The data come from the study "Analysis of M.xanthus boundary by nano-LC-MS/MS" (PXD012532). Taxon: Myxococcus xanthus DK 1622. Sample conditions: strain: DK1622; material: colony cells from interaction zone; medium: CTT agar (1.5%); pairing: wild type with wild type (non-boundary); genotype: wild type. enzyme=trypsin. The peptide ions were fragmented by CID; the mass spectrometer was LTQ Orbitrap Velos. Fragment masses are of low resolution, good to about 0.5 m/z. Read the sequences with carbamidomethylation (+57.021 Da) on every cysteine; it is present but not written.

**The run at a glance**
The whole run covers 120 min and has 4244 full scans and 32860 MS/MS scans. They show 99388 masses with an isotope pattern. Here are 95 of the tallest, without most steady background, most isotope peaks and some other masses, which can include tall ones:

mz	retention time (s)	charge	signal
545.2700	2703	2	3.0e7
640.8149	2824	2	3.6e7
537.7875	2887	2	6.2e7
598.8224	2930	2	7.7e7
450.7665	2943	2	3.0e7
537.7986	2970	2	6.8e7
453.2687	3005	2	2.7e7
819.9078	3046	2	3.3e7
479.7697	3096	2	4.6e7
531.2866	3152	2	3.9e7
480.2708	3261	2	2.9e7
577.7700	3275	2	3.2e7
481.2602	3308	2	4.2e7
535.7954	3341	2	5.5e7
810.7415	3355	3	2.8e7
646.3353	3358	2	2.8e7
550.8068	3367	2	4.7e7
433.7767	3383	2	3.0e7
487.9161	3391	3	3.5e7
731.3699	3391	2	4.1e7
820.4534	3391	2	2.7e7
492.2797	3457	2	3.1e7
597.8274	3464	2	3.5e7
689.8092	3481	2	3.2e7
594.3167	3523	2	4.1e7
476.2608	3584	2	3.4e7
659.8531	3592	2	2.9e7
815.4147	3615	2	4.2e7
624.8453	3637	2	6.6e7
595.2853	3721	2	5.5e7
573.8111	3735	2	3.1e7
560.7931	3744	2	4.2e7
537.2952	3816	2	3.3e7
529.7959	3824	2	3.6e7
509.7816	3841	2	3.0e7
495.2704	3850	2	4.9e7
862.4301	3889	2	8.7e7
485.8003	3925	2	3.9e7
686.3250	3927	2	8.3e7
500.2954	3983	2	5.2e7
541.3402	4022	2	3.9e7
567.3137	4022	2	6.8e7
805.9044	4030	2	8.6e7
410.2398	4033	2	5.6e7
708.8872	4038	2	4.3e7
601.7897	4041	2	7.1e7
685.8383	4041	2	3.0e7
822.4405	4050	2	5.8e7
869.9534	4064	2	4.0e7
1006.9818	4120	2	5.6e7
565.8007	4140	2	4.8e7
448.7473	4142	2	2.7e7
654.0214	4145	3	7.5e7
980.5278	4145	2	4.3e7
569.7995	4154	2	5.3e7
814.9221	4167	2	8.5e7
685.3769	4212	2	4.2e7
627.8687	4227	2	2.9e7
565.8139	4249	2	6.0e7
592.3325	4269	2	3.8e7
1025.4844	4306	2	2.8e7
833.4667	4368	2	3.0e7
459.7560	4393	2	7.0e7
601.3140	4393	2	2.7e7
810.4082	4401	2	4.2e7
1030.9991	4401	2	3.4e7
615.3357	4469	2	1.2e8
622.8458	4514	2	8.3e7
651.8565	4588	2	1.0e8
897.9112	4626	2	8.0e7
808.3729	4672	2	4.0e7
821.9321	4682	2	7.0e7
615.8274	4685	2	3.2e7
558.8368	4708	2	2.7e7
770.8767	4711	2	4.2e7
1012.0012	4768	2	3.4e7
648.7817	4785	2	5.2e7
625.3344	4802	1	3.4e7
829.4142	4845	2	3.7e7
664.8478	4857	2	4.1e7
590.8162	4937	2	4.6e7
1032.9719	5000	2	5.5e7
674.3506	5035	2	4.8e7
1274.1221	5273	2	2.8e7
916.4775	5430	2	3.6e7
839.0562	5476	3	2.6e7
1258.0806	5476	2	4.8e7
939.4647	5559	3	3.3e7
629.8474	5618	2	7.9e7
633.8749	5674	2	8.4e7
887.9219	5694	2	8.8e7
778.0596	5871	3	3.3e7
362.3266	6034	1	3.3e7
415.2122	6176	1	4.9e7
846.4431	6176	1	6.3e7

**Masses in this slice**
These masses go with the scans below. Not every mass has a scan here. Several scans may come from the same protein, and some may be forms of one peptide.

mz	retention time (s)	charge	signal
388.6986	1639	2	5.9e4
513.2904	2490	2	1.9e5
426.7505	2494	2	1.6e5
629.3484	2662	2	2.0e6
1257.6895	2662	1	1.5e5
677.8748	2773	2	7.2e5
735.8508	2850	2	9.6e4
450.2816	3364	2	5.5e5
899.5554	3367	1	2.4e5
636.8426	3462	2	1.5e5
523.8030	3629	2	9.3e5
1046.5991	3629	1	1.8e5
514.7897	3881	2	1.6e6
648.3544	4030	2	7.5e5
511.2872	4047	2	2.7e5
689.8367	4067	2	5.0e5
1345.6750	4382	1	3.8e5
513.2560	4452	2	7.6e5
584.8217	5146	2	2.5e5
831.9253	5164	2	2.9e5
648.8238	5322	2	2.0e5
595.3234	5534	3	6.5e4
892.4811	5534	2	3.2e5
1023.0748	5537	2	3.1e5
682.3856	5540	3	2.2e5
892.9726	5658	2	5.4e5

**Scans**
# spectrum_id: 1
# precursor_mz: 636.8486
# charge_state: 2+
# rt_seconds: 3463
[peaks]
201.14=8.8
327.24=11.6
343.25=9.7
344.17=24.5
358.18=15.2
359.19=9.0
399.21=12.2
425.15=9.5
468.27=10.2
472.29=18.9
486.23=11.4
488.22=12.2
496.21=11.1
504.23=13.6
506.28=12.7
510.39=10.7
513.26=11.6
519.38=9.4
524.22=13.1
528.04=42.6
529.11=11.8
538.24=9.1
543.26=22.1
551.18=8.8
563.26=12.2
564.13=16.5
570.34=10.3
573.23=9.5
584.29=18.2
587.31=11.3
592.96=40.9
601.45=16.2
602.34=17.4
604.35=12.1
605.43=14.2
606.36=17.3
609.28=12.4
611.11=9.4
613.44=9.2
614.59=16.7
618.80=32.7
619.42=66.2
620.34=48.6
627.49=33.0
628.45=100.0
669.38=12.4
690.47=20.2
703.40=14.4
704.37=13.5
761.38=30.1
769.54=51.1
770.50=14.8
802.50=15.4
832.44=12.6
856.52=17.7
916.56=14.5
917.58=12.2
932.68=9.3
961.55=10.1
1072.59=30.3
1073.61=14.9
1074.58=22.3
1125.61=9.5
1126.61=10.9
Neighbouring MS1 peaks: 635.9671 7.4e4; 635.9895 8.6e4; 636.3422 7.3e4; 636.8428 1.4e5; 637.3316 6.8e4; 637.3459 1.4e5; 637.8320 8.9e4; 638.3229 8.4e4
Hits:
1. VTSESPALELAR (90%)
Source protein: Dipeptidyl peptidase IV (dpp4, Q1DEY9)
Assigned peaks:
ion	m/z
b2	201.14
b4-H2O	399.21
b5-H2O	486.23
y4	488.22
b5	504.23
y10-H2O++	528.04
y5	601.45
precursor-H2O++	627.49
y7	769.54
y7 13C	770.50
y8	856.52
y10	1072.59
y10 13C	1073.61

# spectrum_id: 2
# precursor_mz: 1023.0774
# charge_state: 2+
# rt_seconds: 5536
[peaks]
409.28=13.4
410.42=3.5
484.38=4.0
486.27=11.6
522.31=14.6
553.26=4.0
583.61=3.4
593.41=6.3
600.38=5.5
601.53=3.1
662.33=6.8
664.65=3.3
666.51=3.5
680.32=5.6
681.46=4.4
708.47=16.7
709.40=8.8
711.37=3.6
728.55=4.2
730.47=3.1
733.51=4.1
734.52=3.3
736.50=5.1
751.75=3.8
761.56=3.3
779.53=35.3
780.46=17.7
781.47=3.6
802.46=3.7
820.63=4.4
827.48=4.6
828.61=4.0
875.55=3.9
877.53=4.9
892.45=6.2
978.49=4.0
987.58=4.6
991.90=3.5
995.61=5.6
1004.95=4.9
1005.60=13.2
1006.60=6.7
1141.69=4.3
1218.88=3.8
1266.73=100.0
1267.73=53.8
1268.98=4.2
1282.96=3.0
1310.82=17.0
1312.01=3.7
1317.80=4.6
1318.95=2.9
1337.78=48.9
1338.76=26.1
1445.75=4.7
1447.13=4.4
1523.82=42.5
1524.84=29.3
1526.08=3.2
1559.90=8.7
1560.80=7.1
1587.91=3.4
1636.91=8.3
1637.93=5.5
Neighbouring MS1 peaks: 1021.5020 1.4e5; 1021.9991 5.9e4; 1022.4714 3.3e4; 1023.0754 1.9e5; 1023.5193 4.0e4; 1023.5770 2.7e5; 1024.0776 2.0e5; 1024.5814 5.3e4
Hits:
1. PVVLIWAPQDVVQNPELK (99%)
Source protein: Serine/threonine protein kinase (MXAN_4434, Q1D418)
Assigned peaks:
ion	m/z
b4	409.28
b4 13C	410.42
y4	486.27
b5	522.31
y5	600.38
b6	708.47
b6 13C	709.40
y6-NH3	711.37
y6	728.55
b7-H2O	761.56
b7	779.53
b7 13C	780.46
y7	827.48
y15++	875.55
b9-NH3	987.58
y11	1266.73
y11 13C	1267.73
b12	1317.80
b12 13C	1318.95
y12	1337.78
y12 13C	1338.76
b13	1445.75
y13	1523.82
y13 13C	1524.84
b14	1559.90
b14 13C	1560.80
y14	1636.91
y14 13C	1637.93

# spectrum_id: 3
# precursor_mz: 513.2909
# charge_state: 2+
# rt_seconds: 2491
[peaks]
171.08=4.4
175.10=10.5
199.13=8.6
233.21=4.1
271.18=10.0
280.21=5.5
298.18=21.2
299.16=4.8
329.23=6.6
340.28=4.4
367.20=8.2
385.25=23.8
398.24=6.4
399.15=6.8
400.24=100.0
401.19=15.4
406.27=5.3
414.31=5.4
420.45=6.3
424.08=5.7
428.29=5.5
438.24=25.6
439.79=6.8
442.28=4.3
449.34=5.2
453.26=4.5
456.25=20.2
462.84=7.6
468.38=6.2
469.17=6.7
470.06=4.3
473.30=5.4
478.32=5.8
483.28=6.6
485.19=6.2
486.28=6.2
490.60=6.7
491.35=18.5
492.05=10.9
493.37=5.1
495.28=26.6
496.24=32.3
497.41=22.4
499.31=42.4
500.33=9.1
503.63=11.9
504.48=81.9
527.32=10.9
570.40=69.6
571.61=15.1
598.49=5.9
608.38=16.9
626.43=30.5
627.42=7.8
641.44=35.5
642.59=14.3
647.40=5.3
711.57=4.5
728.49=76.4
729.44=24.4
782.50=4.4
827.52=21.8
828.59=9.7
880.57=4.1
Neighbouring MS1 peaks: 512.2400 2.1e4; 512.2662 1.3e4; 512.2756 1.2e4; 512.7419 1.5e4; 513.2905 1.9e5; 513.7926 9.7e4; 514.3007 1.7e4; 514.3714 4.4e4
Hits:
1. TPVSAAVPAGR (99%)
Source protein: Serine/threonine protein kinase (MXAN_4434, Q1D418)
Assigned peaks:
ion	m/z
a2	171.08
y1	175.10
b2	199.13
b3-H2O	280.21
b3	298.18
b4-H2O	367.20
b4	385.25
y4	400.24
y4 13C	401.19
y9++	414.31
a5	428.29
b5-H2O	438.24
b5	456.25
y10++	462.84
y5	499.31
y5 13C	500.33
precursor-H2O++	504.48
b6	527.32
y6	570.40
b7-H2O	608.38
b7	626.43
b7 13C	627.42
y7	641.44
y7 13C	642.59
y8	728.49
y8 13C	729.44
y9	827.52
y9 13C	828.59

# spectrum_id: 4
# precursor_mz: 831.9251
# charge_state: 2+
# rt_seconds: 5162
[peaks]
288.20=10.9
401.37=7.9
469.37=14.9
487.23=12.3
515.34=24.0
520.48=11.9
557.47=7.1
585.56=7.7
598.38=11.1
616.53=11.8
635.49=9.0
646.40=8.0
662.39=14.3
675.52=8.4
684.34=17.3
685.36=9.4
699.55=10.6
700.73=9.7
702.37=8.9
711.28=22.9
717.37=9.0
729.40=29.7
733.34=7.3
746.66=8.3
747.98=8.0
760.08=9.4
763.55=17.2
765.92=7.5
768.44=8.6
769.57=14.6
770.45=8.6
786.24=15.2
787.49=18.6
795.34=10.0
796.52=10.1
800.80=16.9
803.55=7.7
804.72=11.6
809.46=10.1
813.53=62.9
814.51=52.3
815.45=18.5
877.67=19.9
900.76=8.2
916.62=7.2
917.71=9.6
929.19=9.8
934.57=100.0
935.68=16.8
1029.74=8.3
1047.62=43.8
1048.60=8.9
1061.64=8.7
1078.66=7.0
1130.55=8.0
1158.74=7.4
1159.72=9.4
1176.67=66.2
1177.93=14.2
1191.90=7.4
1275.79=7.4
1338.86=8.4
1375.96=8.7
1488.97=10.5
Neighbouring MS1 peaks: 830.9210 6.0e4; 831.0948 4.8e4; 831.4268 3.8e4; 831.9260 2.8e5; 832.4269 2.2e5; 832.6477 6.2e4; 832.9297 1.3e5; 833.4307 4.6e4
Hits:
1. GSADGVELGNTFNILR (99%)
Source protein: LysM domain protein (MXAN_3001, Q1D813)
Assigned peaks:
ion	m/z
y2	288.20
y3	401.37
b6-H2O	469.37
b6	487.23
y4	515.34
b7-H2O	598.38
y5	662.39
b8-H2O	711.28
b8	729.40
y14++	760.08
y6	763.55
b9-H2O	768.44
y15++	803.55
y8-H2O	916.62
y8	934.57
y8 13C	935.68
y9	1047.62
y9 13C	1048.60
b12-H2O	1130.55
y10-H2O	1158.74
y10	1176.67
y11	1275.79

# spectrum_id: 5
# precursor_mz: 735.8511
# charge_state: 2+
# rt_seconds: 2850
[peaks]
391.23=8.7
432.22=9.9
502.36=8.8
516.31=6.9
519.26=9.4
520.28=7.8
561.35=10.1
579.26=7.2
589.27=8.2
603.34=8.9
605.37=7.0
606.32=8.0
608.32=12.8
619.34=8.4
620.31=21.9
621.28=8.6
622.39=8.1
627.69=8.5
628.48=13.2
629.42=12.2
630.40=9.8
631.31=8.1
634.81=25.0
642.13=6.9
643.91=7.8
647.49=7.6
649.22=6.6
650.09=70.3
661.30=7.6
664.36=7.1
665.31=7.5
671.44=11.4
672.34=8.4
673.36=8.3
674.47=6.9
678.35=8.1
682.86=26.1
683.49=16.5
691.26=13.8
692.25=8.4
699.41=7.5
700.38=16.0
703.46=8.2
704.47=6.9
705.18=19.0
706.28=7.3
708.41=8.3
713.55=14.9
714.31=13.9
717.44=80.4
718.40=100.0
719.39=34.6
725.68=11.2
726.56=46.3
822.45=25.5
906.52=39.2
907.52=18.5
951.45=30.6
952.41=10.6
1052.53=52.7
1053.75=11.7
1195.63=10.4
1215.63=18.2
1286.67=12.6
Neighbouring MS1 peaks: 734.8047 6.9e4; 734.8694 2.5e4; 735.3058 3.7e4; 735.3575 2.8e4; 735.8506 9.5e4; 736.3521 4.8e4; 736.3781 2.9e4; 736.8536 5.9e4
Hits:
1. ALAYTESDTSGVEK (99%)
Source protein: Dipeptidyl peptidase IV (dpp4, Q1DEY9)
Assigned peaks:
ion	m/z
a4	391.23
y4	432.22
b5-H2O	502.36
y5	519.26
b5	520.28
y6-NH3	603.34
y11++	608.32
y6	620.31
y6 13C	621.28
y12++	643.91
y13++	700.38
a7	708.41
b7-H2O or y7-NH3	718.40
precursor-H2O++	726.56
y8	822.45
y9	951.45
y10	1052.53
b12	1195.63
y11	1215.63
y12	1286.67

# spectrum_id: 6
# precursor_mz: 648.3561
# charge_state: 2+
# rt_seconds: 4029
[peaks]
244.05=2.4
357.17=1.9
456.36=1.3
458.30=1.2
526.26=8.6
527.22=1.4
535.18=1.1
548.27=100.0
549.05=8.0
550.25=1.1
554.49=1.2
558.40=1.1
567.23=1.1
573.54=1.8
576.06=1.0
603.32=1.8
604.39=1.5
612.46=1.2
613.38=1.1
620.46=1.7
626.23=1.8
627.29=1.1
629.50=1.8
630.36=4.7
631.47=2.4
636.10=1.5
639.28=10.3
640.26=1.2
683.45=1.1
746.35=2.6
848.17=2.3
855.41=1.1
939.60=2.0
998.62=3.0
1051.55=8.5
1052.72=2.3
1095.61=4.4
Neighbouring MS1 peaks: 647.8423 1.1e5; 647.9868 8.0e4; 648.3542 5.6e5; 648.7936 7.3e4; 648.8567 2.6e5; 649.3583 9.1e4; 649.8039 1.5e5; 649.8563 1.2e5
Hits:
1. SLPPMAQDVPLK (98%)
Source protein: Serine/threonine protein kinase (MXAN_4434, Q1D418)
Assigned peaks:
ion	m/z
y4	456.36
b5	526.26
b5 13C	527.22
y10++	548.27
precursor-H2O++	639.28
y9	998.62
y10	1095.61

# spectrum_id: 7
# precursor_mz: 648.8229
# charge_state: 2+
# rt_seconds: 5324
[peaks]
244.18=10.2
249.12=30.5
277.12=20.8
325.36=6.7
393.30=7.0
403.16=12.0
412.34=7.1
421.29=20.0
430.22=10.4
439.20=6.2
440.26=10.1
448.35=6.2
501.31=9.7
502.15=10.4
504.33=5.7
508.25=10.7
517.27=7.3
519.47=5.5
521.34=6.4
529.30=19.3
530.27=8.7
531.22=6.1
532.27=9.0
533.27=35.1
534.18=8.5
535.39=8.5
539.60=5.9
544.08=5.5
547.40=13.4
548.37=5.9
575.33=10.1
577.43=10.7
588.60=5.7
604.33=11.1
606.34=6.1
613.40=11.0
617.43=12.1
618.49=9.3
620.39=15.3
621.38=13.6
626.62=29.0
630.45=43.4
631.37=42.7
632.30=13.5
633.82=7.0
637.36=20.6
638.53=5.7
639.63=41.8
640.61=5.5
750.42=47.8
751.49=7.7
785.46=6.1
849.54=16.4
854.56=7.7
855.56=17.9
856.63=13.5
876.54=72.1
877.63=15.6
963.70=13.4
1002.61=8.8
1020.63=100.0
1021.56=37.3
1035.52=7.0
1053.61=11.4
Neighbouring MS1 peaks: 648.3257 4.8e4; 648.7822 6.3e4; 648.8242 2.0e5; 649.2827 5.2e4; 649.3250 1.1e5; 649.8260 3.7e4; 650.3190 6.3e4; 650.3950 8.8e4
Hits:
1. YLGSPWYWPK (99%)
Source protein: LysM domain protein (MXAN_3001, Q1D813)
Assigned peaks:
ion	m/z
y2	244.18
a2	249.12
b2	277.12
a4	393.30
y3-H2O	412.34
b4	421.29
y3	430.22
y4-H2O	575.33
precursor-H2O++	639.63
b7-H2O	849.54
y6	876.54
y6 13C	877.63
y7	963.70
y8-H2O	1002.61
y8	1020.63
y8 13C	1021.56
b8-H2O	1035.52
b8	1053.61

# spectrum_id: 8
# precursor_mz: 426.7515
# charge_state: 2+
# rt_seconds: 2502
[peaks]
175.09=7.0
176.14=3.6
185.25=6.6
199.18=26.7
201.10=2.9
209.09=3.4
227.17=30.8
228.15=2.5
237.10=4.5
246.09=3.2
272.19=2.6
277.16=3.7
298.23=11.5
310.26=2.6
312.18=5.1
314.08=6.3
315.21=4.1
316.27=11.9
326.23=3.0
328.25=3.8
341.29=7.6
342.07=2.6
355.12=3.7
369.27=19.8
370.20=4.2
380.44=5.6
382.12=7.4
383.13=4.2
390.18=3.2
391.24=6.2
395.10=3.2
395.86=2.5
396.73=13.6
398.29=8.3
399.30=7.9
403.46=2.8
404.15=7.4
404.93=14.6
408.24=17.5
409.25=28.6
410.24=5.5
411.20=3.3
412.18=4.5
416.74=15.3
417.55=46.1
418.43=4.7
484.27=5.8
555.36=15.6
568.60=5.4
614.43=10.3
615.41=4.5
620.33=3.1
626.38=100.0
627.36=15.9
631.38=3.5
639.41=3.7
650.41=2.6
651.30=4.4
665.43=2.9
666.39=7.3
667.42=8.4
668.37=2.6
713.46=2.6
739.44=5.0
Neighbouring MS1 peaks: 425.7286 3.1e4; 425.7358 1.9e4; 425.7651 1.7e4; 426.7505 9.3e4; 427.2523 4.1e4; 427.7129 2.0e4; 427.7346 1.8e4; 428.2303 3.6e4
Hits:
1. ILAEGPPR (95%)
Source protein: NAD-dependent epimerase/dehydratase family protein (MXAN_1416, Q1DCF0)
Assigned peaks:
ion	m/z
y1	175.09
a2	199.18
b2	227.17
y2	272.19
b3	298.23
y3	369.27
y4-H2O	408.24
b4-H2O or y4-NH3	409.25
precursor-H2O++	417.55
b5	484.27
y5	555.36
y6	626.38
y6 13C	627.36
y7	739.44

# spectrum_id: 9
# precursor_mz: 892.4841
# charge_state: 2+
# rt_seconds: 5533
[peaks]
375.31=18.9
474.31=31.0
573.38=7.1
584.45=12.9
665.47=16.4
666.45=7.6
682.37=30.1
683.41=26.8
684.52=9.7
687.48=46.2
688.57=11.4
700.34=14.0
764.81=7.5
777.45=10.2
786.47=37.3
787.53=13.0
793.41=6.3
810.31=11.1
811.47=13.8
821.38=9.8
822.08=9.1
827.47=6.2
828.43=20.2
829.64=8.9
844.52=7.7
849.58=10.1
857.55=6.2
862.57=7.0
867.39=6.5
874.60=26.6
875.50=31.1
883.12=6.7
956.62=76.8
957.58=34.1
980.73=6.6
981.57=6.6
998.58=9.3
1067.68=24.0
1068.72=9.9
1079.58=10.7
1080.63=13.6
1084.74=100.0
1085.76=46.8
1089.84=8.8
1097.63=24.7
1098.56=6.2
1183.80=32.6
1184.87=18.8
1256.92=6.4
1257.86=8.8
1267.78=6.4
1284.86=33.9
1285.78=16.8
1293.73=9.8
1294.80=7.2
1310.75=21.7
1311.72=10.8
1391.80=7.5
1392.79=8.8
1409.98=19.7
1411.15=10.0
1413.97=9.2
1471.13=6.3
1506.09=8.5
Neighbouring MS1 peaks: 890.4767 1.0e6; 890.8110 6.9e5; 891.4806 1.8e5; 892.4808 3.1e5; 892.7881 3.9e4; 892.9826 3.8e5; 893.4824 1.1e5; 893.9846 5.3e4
Hits:
1. AANGGETVQGLVNVVLDK (99%)
Source protein: Transport energizing protein, ExbD/TolR family (MXAN_6484, Q1CYB7)
Assigned peaks:
ion	m/z
y3	375.31
y4	474.31
b8-H2O	682.37
y6	687.48
y6 13C	688.57
b8	700.34
y7	786.47
y7 13C	787.53
b9-NH3	811.47
b9	828.43
b10-H2O	867.39
y9	956.62
y9 13C	957.58
b11	998.58
y10-NH3	1067.68
y10-NH3 13C	1068.72
b12-H2O	1079.58
b12-NH3	1080.63
y10	1084.74
y10 13C	1085.76
b12	1097.63
b12 13C	1098.56
y11	1183.80
y11 13C	1184.87
y12-NH3	1267.78
y12	1284.86
y12 13C	1285.78
b14-NH3	1293.73
b14-NH3 13C	1294.80
b14	1310.75
b14 13C	1311.72
b15-H2O	1391.80
b15-NH3	1392.79
y13	1413.97

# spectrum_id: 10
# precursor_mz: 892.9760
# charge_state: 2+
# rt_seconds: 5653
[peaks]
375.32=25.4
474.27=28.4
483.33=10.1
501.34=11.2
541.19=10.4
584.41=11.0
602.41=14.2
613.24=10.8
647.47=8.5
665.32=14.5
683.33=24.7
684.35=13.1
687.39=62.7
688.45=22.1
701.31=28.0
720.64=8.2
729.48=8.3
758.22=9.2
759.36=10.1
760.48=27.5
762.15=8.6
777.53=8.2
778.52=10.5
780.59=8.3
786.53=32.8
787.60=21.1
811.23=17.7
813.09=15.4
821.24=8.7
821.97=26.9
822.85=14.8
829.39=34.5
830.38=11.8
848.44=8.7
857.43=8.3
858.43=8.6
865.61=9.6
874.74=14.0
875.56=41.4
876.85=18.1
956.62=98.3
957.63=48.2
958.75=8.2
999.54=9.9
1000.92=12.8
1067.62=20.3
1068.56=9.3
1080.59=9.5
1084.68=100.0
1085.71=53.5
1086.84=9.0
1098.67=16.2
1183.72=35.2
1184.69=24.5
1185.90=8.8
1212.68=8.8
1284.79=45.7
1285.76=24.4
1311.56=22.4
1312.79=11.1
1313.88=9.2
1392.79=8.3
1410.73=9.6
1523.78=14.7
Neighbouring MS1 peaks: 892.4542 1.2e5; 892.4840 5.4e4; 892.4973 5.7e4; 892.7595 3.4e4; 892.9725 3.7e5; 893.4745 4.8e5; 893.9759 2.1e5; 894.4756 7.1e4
Against scan 9, the neutral mass is about 0.98 Da heavier. Recurring here: that scan's y3, y4, y6, y7, y9, y10, y11 and y12.
Hits:
1. AAN[+0.9840]GGETVQGLVNVVLDK (95%)
Source protein: Transport energizing protein, ExbD/TolR family (MXAN_6484, Q1CYB7)
Assigned peaks:
ion	m/z
y3	375.32
y4	474.27
b6	501.34
b7	602.41
b8-H2O	683.33
y6	687.39
y6 13C	688.45
b8	701.31
y7	786.53
y7 13C	787.60
y16++	821.97
b9	829.39
b9 13C	830.38
a10	858.43
y9	956.62
y9 13C	957.63
b11	999.54
y10-NH3	1067.62
y10-NH3 13C	1068.56
b12-H2O	1080.59
y10	1084.68
y10 13C	1085.71
b12	1098.67
y11	1183.72
y11 13C	1184.69
b13	1212.68
y12	1284.79
y12 13C	1285.76
b14	1311.56
b15-H2O	1392.79
b15	1410.73
b16	1523.78

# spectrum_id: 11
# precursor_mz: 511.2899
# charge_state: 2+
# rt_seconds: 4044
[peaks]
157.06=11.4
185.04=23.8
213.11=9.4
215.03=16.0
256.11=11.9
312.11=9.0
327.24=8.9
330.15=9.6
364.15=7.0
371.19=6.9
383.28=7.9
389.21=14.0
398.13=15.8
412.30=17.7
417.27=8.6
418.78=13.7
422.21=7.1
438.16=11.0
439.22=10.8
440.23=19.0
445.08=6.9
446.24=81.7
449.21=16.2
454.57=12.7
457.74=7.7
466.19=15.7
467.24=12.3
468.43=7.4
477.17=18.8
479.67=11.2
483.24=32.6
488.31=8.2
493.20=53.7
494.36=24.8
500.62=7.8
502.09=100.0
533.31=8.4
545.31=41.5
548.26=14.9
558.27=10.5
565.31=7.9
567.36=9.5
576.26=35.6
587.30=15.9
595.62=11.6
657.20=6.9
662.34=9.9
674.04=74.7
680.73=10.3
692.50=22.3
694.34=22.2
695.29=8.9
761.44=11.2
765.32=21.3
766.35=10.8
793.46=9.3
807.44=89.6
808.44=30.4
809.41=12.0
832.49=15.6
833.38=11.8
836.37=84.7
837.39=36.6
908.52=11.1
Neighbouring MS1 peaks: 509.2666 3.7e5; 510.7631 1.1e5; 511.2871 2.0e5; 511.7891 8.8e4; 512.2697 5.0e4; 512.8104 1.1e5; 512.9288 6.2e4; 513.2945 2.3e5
Hits:
1. LTDFVGTLR (99%)
Source protein: LysM domain protein (MXAN_3001, Q1D813)
Assigned peaks:
ion	m/z
y1-H2O	157.06
b2	215.03
b3-H2O	312.11
b3	330.15
y3-H2O	371.19
y3	389.21
y4	446.24
a4	449.21
b4	477.17
precursor-H2O++	502.09
y5	545.31
a5	548.26
b5-H2O	558.27
b5	576.26
y6	692.50
y7	807.44
y7 13C	808.44
y8	908.52

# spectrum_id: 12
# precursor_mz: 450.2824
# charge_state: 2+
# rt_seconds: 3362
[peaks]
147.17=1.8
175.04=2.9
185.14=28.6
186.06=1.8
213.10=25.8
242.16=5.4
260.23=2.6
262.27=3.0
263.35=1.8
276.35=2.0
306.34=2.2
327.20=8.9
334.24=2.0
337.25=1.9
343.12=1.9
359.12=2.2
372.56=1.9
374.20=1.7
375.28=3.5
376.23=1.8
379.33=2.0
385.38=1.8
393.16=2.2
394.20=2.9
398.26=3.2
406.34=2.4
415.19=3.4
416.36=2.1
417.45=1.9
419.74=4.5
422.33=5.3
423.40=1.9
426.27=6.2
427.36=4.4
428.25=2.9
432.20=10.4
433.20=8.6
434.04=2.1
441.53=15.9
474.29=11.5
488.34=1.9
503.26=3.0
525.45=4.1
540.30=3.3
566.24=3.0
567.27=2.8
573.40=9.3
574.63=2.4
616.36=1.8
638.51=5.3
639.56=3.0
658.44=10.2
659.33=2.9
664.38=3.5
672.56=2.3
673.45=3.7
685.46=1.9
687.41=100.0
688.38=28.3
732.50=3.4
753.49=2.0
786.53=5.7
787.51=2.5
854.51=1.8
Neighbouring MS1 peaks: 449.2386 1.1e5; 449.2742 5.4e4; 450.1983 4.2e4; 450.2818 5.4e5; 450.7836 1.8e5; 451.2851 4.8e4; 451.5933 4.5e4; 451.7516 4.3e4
Against scan 9, the neutral mass is about 884.40 Da lighter. The peaks in common include scan 9's y3, y4, y6 and y7. Shifted by that mass: that scan's b12 to 213.10 (b2 here), b14 to 426.27 (b4 here).
Hits:
1. LVNVVLDK (99%)
Source protein: Transport energizing protein, ExbD/TolR family (MXAN_6484, Q1CYB7)
Assigned peaks:
ion	m/z
y1	147.17
a2	185.14
b2	213.10
y2	262.27
b3	327.20
y3	375.28
a4	398.26
b4	426.27
precursor-H2O++	441.53
y4	474.29
b5	525.45
y5	573.40
b6	638.51
y6	687.41
y6 13C	688.38
b7	753.49
y7	786.53
y7 13C	787.51

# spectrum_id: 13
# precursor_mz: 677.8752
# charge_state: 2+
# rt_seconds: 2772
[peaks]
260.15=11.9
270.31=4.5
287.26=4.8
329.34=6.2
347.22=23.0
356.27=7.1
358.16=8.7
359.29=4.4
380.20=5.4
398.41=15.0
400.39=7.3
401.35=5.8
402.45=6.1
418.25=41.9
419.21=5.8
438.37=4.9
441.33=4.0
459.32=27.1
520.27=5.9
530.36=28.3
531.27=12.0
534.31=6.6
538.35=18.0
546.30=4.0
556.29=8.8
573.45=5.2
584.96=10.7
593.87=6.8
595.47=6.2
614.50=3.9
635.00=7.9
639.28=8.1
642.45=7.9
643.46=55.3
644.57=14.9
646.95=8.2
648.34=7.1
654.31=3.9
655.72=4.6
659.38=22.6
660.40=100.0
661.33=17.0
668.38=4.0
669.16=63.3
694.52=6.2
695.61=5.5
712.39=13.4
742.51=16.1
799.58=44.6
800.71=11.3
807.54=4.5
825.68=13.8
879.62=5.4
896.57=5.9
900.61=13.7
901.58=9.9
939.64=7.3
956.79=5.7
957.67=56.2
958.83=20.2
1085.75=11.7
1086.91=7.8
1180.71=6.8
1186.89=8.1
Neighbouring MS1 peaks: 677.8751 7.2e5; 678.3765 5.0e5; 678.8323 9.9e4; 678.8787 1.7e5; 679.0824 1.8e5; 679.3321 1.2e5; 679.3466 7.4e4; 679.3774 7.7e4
Hits:
1. PATQGTGVIAGGAVR (99%)
Source protein: Small ribosomal subunit protein uS5 (rpsE, Q1D758)
Assigned peaks:
ion	m/z
b3	270.31
b4-H2O	380.20
b4	398.41
y9++	400.39
y4	402.45
b5-NH3	438.37
y5-H2O	441.33
y5	459.32
y6	530.36
y6 13C	531.27
b6-H2O	538.35
b6	556.29
y13-H2O++	584.96
y13++	593.87
b7-H2O	595.47
y7	643.46
y7 13C	644.57
precursor-H2O++	669.16
b8-H2O	694.52
b8	712.39
y8	742.51
y9	799.58
y9 13C	800.71
b9-H2O	807.54
b10-NH3	879.62
b10	896.57
y10	900.61
y10 13C	901.58
y11-H2O	939.64
y11	957.67
y11 13C	958.83
y12	1085.75
y12 13C	1086.91
b14	1180.71
y13	1186.89

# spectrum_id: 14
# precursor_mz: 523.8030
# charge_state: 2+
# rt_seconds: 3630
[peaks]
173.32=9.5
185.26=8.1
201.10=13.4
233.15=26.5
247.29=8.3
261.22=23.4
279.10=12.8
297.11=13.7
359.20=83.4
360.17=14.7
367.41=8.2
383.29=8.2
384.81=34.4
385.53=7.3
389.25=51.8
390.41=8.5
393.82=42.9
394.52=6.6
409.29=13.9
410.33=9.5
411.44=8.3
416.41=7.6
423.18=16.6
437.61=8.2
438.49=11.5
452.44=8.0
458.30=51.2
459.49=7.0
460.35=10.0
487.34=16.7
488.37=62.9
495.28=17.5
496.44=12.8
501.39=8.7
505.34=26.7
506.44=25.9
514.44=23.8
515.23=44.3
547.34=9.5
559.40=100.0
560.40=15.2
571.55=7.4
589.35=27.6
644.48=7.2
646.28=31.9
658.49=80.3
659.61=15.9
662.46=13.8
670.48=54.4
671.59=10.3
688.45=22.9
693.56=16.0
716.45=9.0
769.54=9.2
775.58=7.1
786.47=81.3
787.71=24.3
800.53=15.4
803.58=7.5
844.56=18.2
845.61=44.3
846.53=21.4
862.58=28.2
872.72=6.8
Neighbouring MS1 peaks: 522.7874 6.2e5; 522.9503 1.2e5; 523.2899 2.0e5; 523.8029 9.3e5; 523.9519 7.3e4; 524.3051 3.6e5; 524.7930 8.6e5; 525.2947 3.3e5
Hits:
1. FIQVTVPSR (99%)
Source protein: Glucosylglycerol-phosphate synthase (otsAB, Q1DD22)
Assigned peaks:
ion	m/z
a2	233.15
b2	261.22
y3	359.20
y3 13C	360.17
b3	389.25
b3 13C	390.41
y7++	393.82
y4	458.30
y4 13C	459.49
a4	460.35
b4	488.37
precursor-H2O++	515.23
y5	559.40
y5 13C	560.40
b5-H2O	571.55
b5	589.35
y6	658.49
y6 13C	659.61
b6	688.45
y7	786.47
a8	844.56
b8	872.72

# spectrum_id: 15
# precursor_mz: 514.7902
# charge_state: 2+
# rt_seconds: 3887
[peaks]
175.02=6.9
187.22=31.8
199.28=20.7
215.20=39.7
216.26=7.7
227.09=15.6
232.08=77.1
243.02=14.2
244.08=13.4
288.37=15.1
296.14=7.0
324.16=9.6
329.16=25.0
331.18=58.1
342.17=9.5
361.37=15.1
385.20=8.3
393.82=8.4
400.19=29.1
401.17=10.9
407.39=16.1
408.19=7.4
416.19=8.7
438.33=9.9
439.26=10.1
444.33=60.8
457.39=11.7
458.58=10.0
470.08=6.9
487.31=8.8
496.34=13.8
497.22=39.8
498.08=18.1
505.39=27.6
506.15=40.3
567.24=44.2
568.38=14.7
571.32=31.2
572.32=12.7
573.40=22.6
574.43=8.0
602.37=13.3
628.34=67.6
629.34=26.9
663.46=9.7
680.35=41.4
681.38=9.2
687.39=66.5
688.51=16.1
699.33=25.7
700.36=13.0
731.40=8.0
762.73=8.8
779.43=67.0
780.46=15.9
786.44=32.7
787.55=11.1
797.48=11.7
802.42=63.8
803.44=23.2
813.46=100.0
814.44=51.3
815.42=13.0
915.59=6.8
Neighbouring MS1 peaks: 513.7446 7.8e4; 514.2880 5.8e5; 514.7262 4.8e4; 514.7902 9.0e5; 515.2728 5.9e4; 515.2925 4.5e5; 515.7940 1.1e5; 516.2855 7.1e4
Hits:
1. ELVNELVGR (99%)
Source protein: Glucosylglycerol-phosphate synthase (otsAB, Q1DD22)
Assigned peaks:
ion	m/z
y1	175.02
a2	215.20
y2	232.08
b2	243.02
b3-H2O	324.16
y3	331.18
b3	342.17
y7++	393.82
b4-H2O	438.33
b4-NH3	439.26
y4	444.33
precursor-H2O++	506.15
b5-H2O	567.24
b5-H2O 13C	568.38
y5	573.40
y5 13C	574.43
b6-H2O	680.35
y6	687.39
y6 13C	688.51
b7-H2O	779.43
y7	786.44
y7 13C	787.55
b7	797.48

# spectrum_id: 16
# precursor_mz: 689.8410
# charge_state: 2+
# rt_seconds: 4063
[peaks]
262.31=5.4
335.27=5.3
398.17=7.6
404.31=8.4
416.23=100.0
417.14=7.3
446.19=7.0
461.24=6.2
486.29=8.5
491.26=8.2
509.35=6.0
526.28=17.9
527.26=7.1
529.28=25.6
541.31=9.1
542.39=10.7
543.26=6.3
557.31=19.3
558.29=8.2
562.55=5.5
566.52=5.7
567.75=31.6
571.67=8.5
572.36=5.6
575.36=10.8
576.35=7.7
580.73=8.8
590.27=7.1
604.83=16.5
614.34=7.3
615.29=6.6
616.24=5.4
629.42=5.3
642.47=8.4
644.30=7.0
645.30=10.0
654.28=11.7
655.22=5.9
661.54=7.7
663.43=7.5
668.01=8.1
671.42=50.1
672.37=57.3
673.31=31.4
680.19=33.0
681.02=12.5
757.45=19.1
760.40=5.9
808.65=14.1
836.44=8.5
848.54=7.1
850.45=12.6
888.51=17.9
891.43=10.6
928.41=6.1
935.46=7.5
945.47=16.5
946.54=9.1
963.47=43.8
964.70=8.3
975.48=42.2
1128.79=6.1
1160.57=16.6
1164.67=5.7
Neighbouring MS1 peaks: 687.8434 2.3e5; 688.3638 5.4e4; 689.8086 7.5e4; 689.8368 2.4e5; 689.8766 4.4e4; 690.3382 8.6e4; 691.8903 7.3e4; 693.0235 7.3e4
Hits:
1. FAGQSMDILPGDK (99%)
Source protein: Glucosylglycerol-phosphate synthase (otsAB, Q1DD22)
Assigned peaks:
ion	m/z
y4-H2O	398.17
b4	404.31
y4	416.23
y4 13C	417.14
b5	491.26
y5	529.28
y11++	580.73
y6	642.47
y7	757.45
b8	850.45
y8	888.51
a9	935.46
b9-H2O	945.47
b9-H2O 13C	946.54
b9	963.47
y9	975.48
y11	1160.57

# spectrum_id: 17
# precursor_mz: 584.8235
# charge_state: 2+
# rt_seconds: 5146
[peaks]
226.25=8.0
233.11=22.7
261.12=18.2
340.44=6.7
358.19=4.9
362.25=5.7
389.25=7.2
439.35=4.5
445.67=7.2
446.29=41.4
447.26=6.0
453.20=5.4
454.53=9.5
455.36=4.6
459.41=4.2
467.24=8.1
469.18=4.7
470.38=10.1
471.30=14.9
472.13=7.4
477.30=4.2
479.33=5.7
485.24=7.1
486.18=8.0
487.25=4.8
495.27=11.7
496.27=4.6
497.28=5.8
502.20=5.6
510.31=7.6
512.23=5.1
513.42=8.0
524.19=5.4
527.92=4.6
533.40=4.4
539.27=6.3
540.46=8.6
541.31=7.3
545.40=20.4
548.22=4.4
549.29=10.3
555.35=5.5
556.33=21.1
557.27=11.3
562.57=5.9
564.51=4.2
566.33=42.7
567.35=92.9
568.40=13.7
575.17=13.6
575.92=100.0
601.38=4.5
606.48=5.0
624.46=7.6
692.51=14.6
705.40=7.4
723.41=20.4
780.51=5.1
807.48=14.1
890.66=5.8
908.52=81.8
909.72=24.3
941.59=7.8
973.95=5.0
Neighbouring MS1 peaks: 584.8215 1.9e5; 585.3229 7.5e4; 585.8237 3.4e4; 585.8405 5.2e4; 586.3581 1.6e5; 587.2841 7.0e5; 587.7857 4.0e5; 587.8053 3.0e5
Compared with scan 11, the neutral mass is about 147.07 Da heavier. Shared peaks include that scan's y3, y4, y5, y6, y7 and y8. Shifted by that mass: scan 11's b2 to 362.25 (b3 here), b3 to 477.30 (b4 here), b4 to 624.46 (b5 here), b5 to 723.41 (b6 here).
Hits:
1. FLTDFVGTLR (99%)
Source protein: LysM domain protein (MXAN_3001, Q1D813)
Assigned peaks:
ion	m/z
a2	233.11
b2	261.12
b3	362.25
y3	389.25
y4	446.29
y4 13C	447.26
b4	477.30
y5	545.40
precursor-H2O++	575.92
b5	624.46
y6	692.51
b6-H2O	705.40
b6	723.41
b7	780.51
y7	807.48
y8	908.52

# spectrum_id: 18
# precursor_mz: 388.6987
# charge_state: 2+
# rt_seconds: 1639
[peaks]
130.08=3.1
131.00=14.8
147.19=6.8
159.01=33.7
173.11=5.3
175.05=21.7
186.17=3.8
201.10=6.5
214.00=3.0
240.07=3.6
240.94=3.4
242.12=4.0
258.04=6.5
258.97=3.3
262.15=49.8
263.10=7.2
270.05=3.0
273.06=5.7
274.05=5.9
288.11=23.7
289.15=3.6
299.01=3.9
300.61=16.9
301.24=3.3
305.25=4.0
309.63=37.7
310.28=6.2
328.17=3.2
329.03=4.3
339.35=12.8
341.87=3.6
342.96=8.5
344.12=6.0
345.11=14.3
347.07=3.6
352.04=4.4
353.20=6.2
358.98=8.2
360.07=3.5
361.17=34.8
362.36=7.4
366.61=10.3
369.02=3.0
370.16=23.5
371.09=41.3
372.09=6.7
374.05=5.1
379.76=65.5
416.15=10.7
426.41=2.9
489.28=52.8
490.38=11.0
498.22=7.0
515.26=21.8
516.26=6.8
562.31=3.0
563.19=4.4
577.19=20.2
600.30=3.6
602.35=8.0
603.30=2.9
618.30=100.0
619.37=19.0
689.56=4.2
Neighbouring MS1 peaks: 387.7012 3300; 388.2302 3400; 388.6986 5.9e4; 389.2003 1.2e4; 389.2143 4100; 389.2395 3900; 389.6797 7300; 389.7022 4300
Hits:
1. SAEQVSR (99%)
Source protein: Small ribosomal subunit protein uS5 (rpsE, Q1D758)
Assigned peaks:
ion	m/z
a2	131.00
b2	159.01
y1	175.05
y2	262.15
b3-H2O	270.05
b3	288.11
y5-H2O++	300.61
y5++	309.63
y6++	345.11
y3	361.17
y3 13C	362.36
precursor-H2O++	379.76
b4	416.15
y4	489.28
y4 13C	490.38
b5-NH3	498.22
b5	515.26
b5 13C	516.26
y5-H2O	600.30
b6	602.35
b6 13C	603.30
y5	618.30
y5 13C	619.37

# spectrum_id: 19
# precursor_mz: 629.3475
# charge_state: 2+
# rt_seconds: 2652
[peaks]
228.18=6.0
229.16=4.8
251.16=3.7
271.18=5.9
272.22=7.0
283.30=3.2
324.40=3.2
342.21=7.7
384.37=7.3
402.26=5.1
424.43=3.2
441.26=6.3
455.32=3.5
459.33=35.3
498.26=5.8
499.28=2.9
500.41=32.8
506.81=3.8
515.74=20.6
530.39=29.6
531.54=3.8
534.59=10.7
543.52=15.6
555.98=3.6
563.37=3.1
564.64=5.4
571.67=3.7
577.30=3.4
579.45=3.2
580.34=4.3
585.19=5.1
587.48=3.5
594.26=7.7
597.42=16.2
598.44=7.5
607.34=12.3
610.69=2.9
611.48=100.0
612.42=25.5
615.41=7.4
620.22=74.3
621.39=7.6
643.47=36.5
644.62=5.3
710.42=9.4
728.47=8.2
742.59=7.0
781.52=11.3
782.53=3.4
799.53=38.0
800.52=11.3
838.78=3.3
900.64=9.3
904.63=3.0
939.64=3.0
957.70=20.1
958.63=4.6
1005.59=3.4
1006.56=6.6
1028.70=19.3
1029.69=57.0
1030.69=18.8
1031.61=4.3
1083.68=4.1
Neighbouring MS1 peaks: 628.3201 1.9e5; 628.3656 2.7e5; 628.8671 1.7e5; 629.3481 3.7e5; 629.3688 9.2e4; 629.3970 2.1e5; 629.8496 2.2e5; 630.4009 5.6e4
Relative to scan 13, the neutral mass is about 97.06 Da lighter. The peaks in common include scan 13's y4, y6, y7, y8, y9, y10 and y11. Moved by the same mass: that scan's b8 to 615.41 (b7 here), b14 to 1083.68 (b13 here).
Hits:
1. ATQGTGVIAGGAVR (99%)
Source protein: Small ribosomal subunit protein uS5 (rpsE, Q1D758)
Assigned peaks:
ion	m/z
b3-H2O	283.30
y4-H2O	384.37
y4	402.26
y5 or b5	459.33
b6-H2O	498.26
y6	530.39
y6 13C	531.54
y12-H2O++	534.59
y12++	543.52
b7-H2O	597.42
b7	615.41
precursor-H2O++	620.22
y7	643.47
y7 13C	644.62
b8-H2O	710.42
b8	728.47
y8	742.59
b9-H2O	781.52
y9	799.53
y9 13C	800.52
y10	900.64
y11-H2O	939.64
y11	957.70
y11 13C	958.63
b13	1083.68

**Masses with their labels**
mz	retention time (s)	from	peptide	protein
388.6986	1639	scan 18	SAEQVSR	rpsE
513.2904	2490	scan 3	TPVSAAVPAGR	Serine/threonine protein kinase (Q1D418)
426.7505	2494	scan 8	ILAEGPPR	NAD-dependent epimerase/dehydratase family protein (Q1DCF0)
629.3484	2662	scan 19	ATQGTGVIAGGAVR	rpsE
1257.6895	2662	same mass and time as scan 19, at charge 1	ATQGTGVIAGGAVR	rpsE
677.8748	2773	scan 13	PATQGTGVIAGGAVR	rpsE
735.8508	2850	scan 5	ALAYTESDTSGVEK	dpp4
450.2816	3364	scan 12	LVNVVLDK	Transport energizing protein, ExbD/TolR family (Q1CYB7)
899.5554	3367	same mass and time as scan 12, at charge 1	LVNVVLDK	Transport energizing protein, ExbD/TolR family (Q1CYB7)
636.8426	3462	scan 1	VTSESPALELAR	dpp4
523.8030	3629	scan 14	FIQVTVPSR	otsAB
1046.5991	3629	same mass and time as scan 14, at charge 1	FIQVTVPSR	otsAB
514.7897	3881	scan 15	ELVNELVGR	otsAB
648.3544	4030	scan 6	SLPPMAQDVPLK	Serine/threonine protein kinase (Q1D418)
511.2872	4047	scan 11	LTDFVGTLR	LysM domain protein (Q1D813)
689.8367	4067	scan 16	FAGQSMDILPGDK	otsAB
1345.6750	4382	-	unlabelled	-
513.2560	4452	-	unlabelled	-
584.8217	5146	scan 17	FLTDFVGTLR	LysM domain protein (Q1D813)
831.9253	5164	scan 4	GSADGVELGNTFNILR	LysM domain protein (Q1D813)
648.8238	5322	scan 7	YLGSPWYWPK	LysM domain protein (Q1D813)
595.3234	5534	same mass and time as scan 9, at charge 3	AANGGETVQGLVNVVLDK	Transport energizing protein, ExbD/TolR family (Q1CYB7)
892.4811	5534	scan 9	AANGGETVQGLVNVVLDK	Transport energizing protein, ExbD/TolR family (Q1CYB7)
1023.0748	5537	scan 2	PVVLIWAPQDVVQNPELK	Serine/threonine protein kinase (Q1D418)
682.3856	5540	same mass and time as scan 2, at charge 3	PVVLIWAPQDVVQNPELK	Serine/threonine protein kinase (Q1D418)
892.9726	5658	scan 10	AAN[+0.9840]GGETVQGLVNVVLDK	Transport energizing protein, ExbD/TolR family (Q1CYB7)

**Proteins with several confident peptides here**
- Scans 1 and 5: 2 peptides of Dipeptidyl peptidase IV (dpp4, Q1DEY9). These scans cover residues 256-269 and 455-466 of its 762 residues.
- Scans 2, 3 and 6: 3 peptides of Serine/threonine protein kinase (MXAN_4434, Q1D418). These scans cover residues 34-51, 228-239 and 610-620 of its 724 residues.
- Scans 4, 7, 11 and 17: 4 peptides of LysM domain protein (MXAN_3001, Q1D813). These scans cover residues 96-105, 245-254 and 326-341 of its 411 residues.
- Scans 9, 10 and 12: 2 peptides of Transport energizing protein, ExbD/TolR family (MXAN_6484, Q1CYB7). These scans cover residues 50-67 of its 144 residues.
- Scans 13, 18 and 19: 3 peptides of Small ribosomal subunit protein uS5 (rpsE, Q1D758). These scans cover residues 99-113 and 150-156 of its 173 residues.
- Scans 14, 15 and 16: 3 peptides of Glucosylglycerol-phosphate synthase (otsAB, Q1DD22). These scans cover residues 303-311, 322-330 and 630-642 of its 722 residues.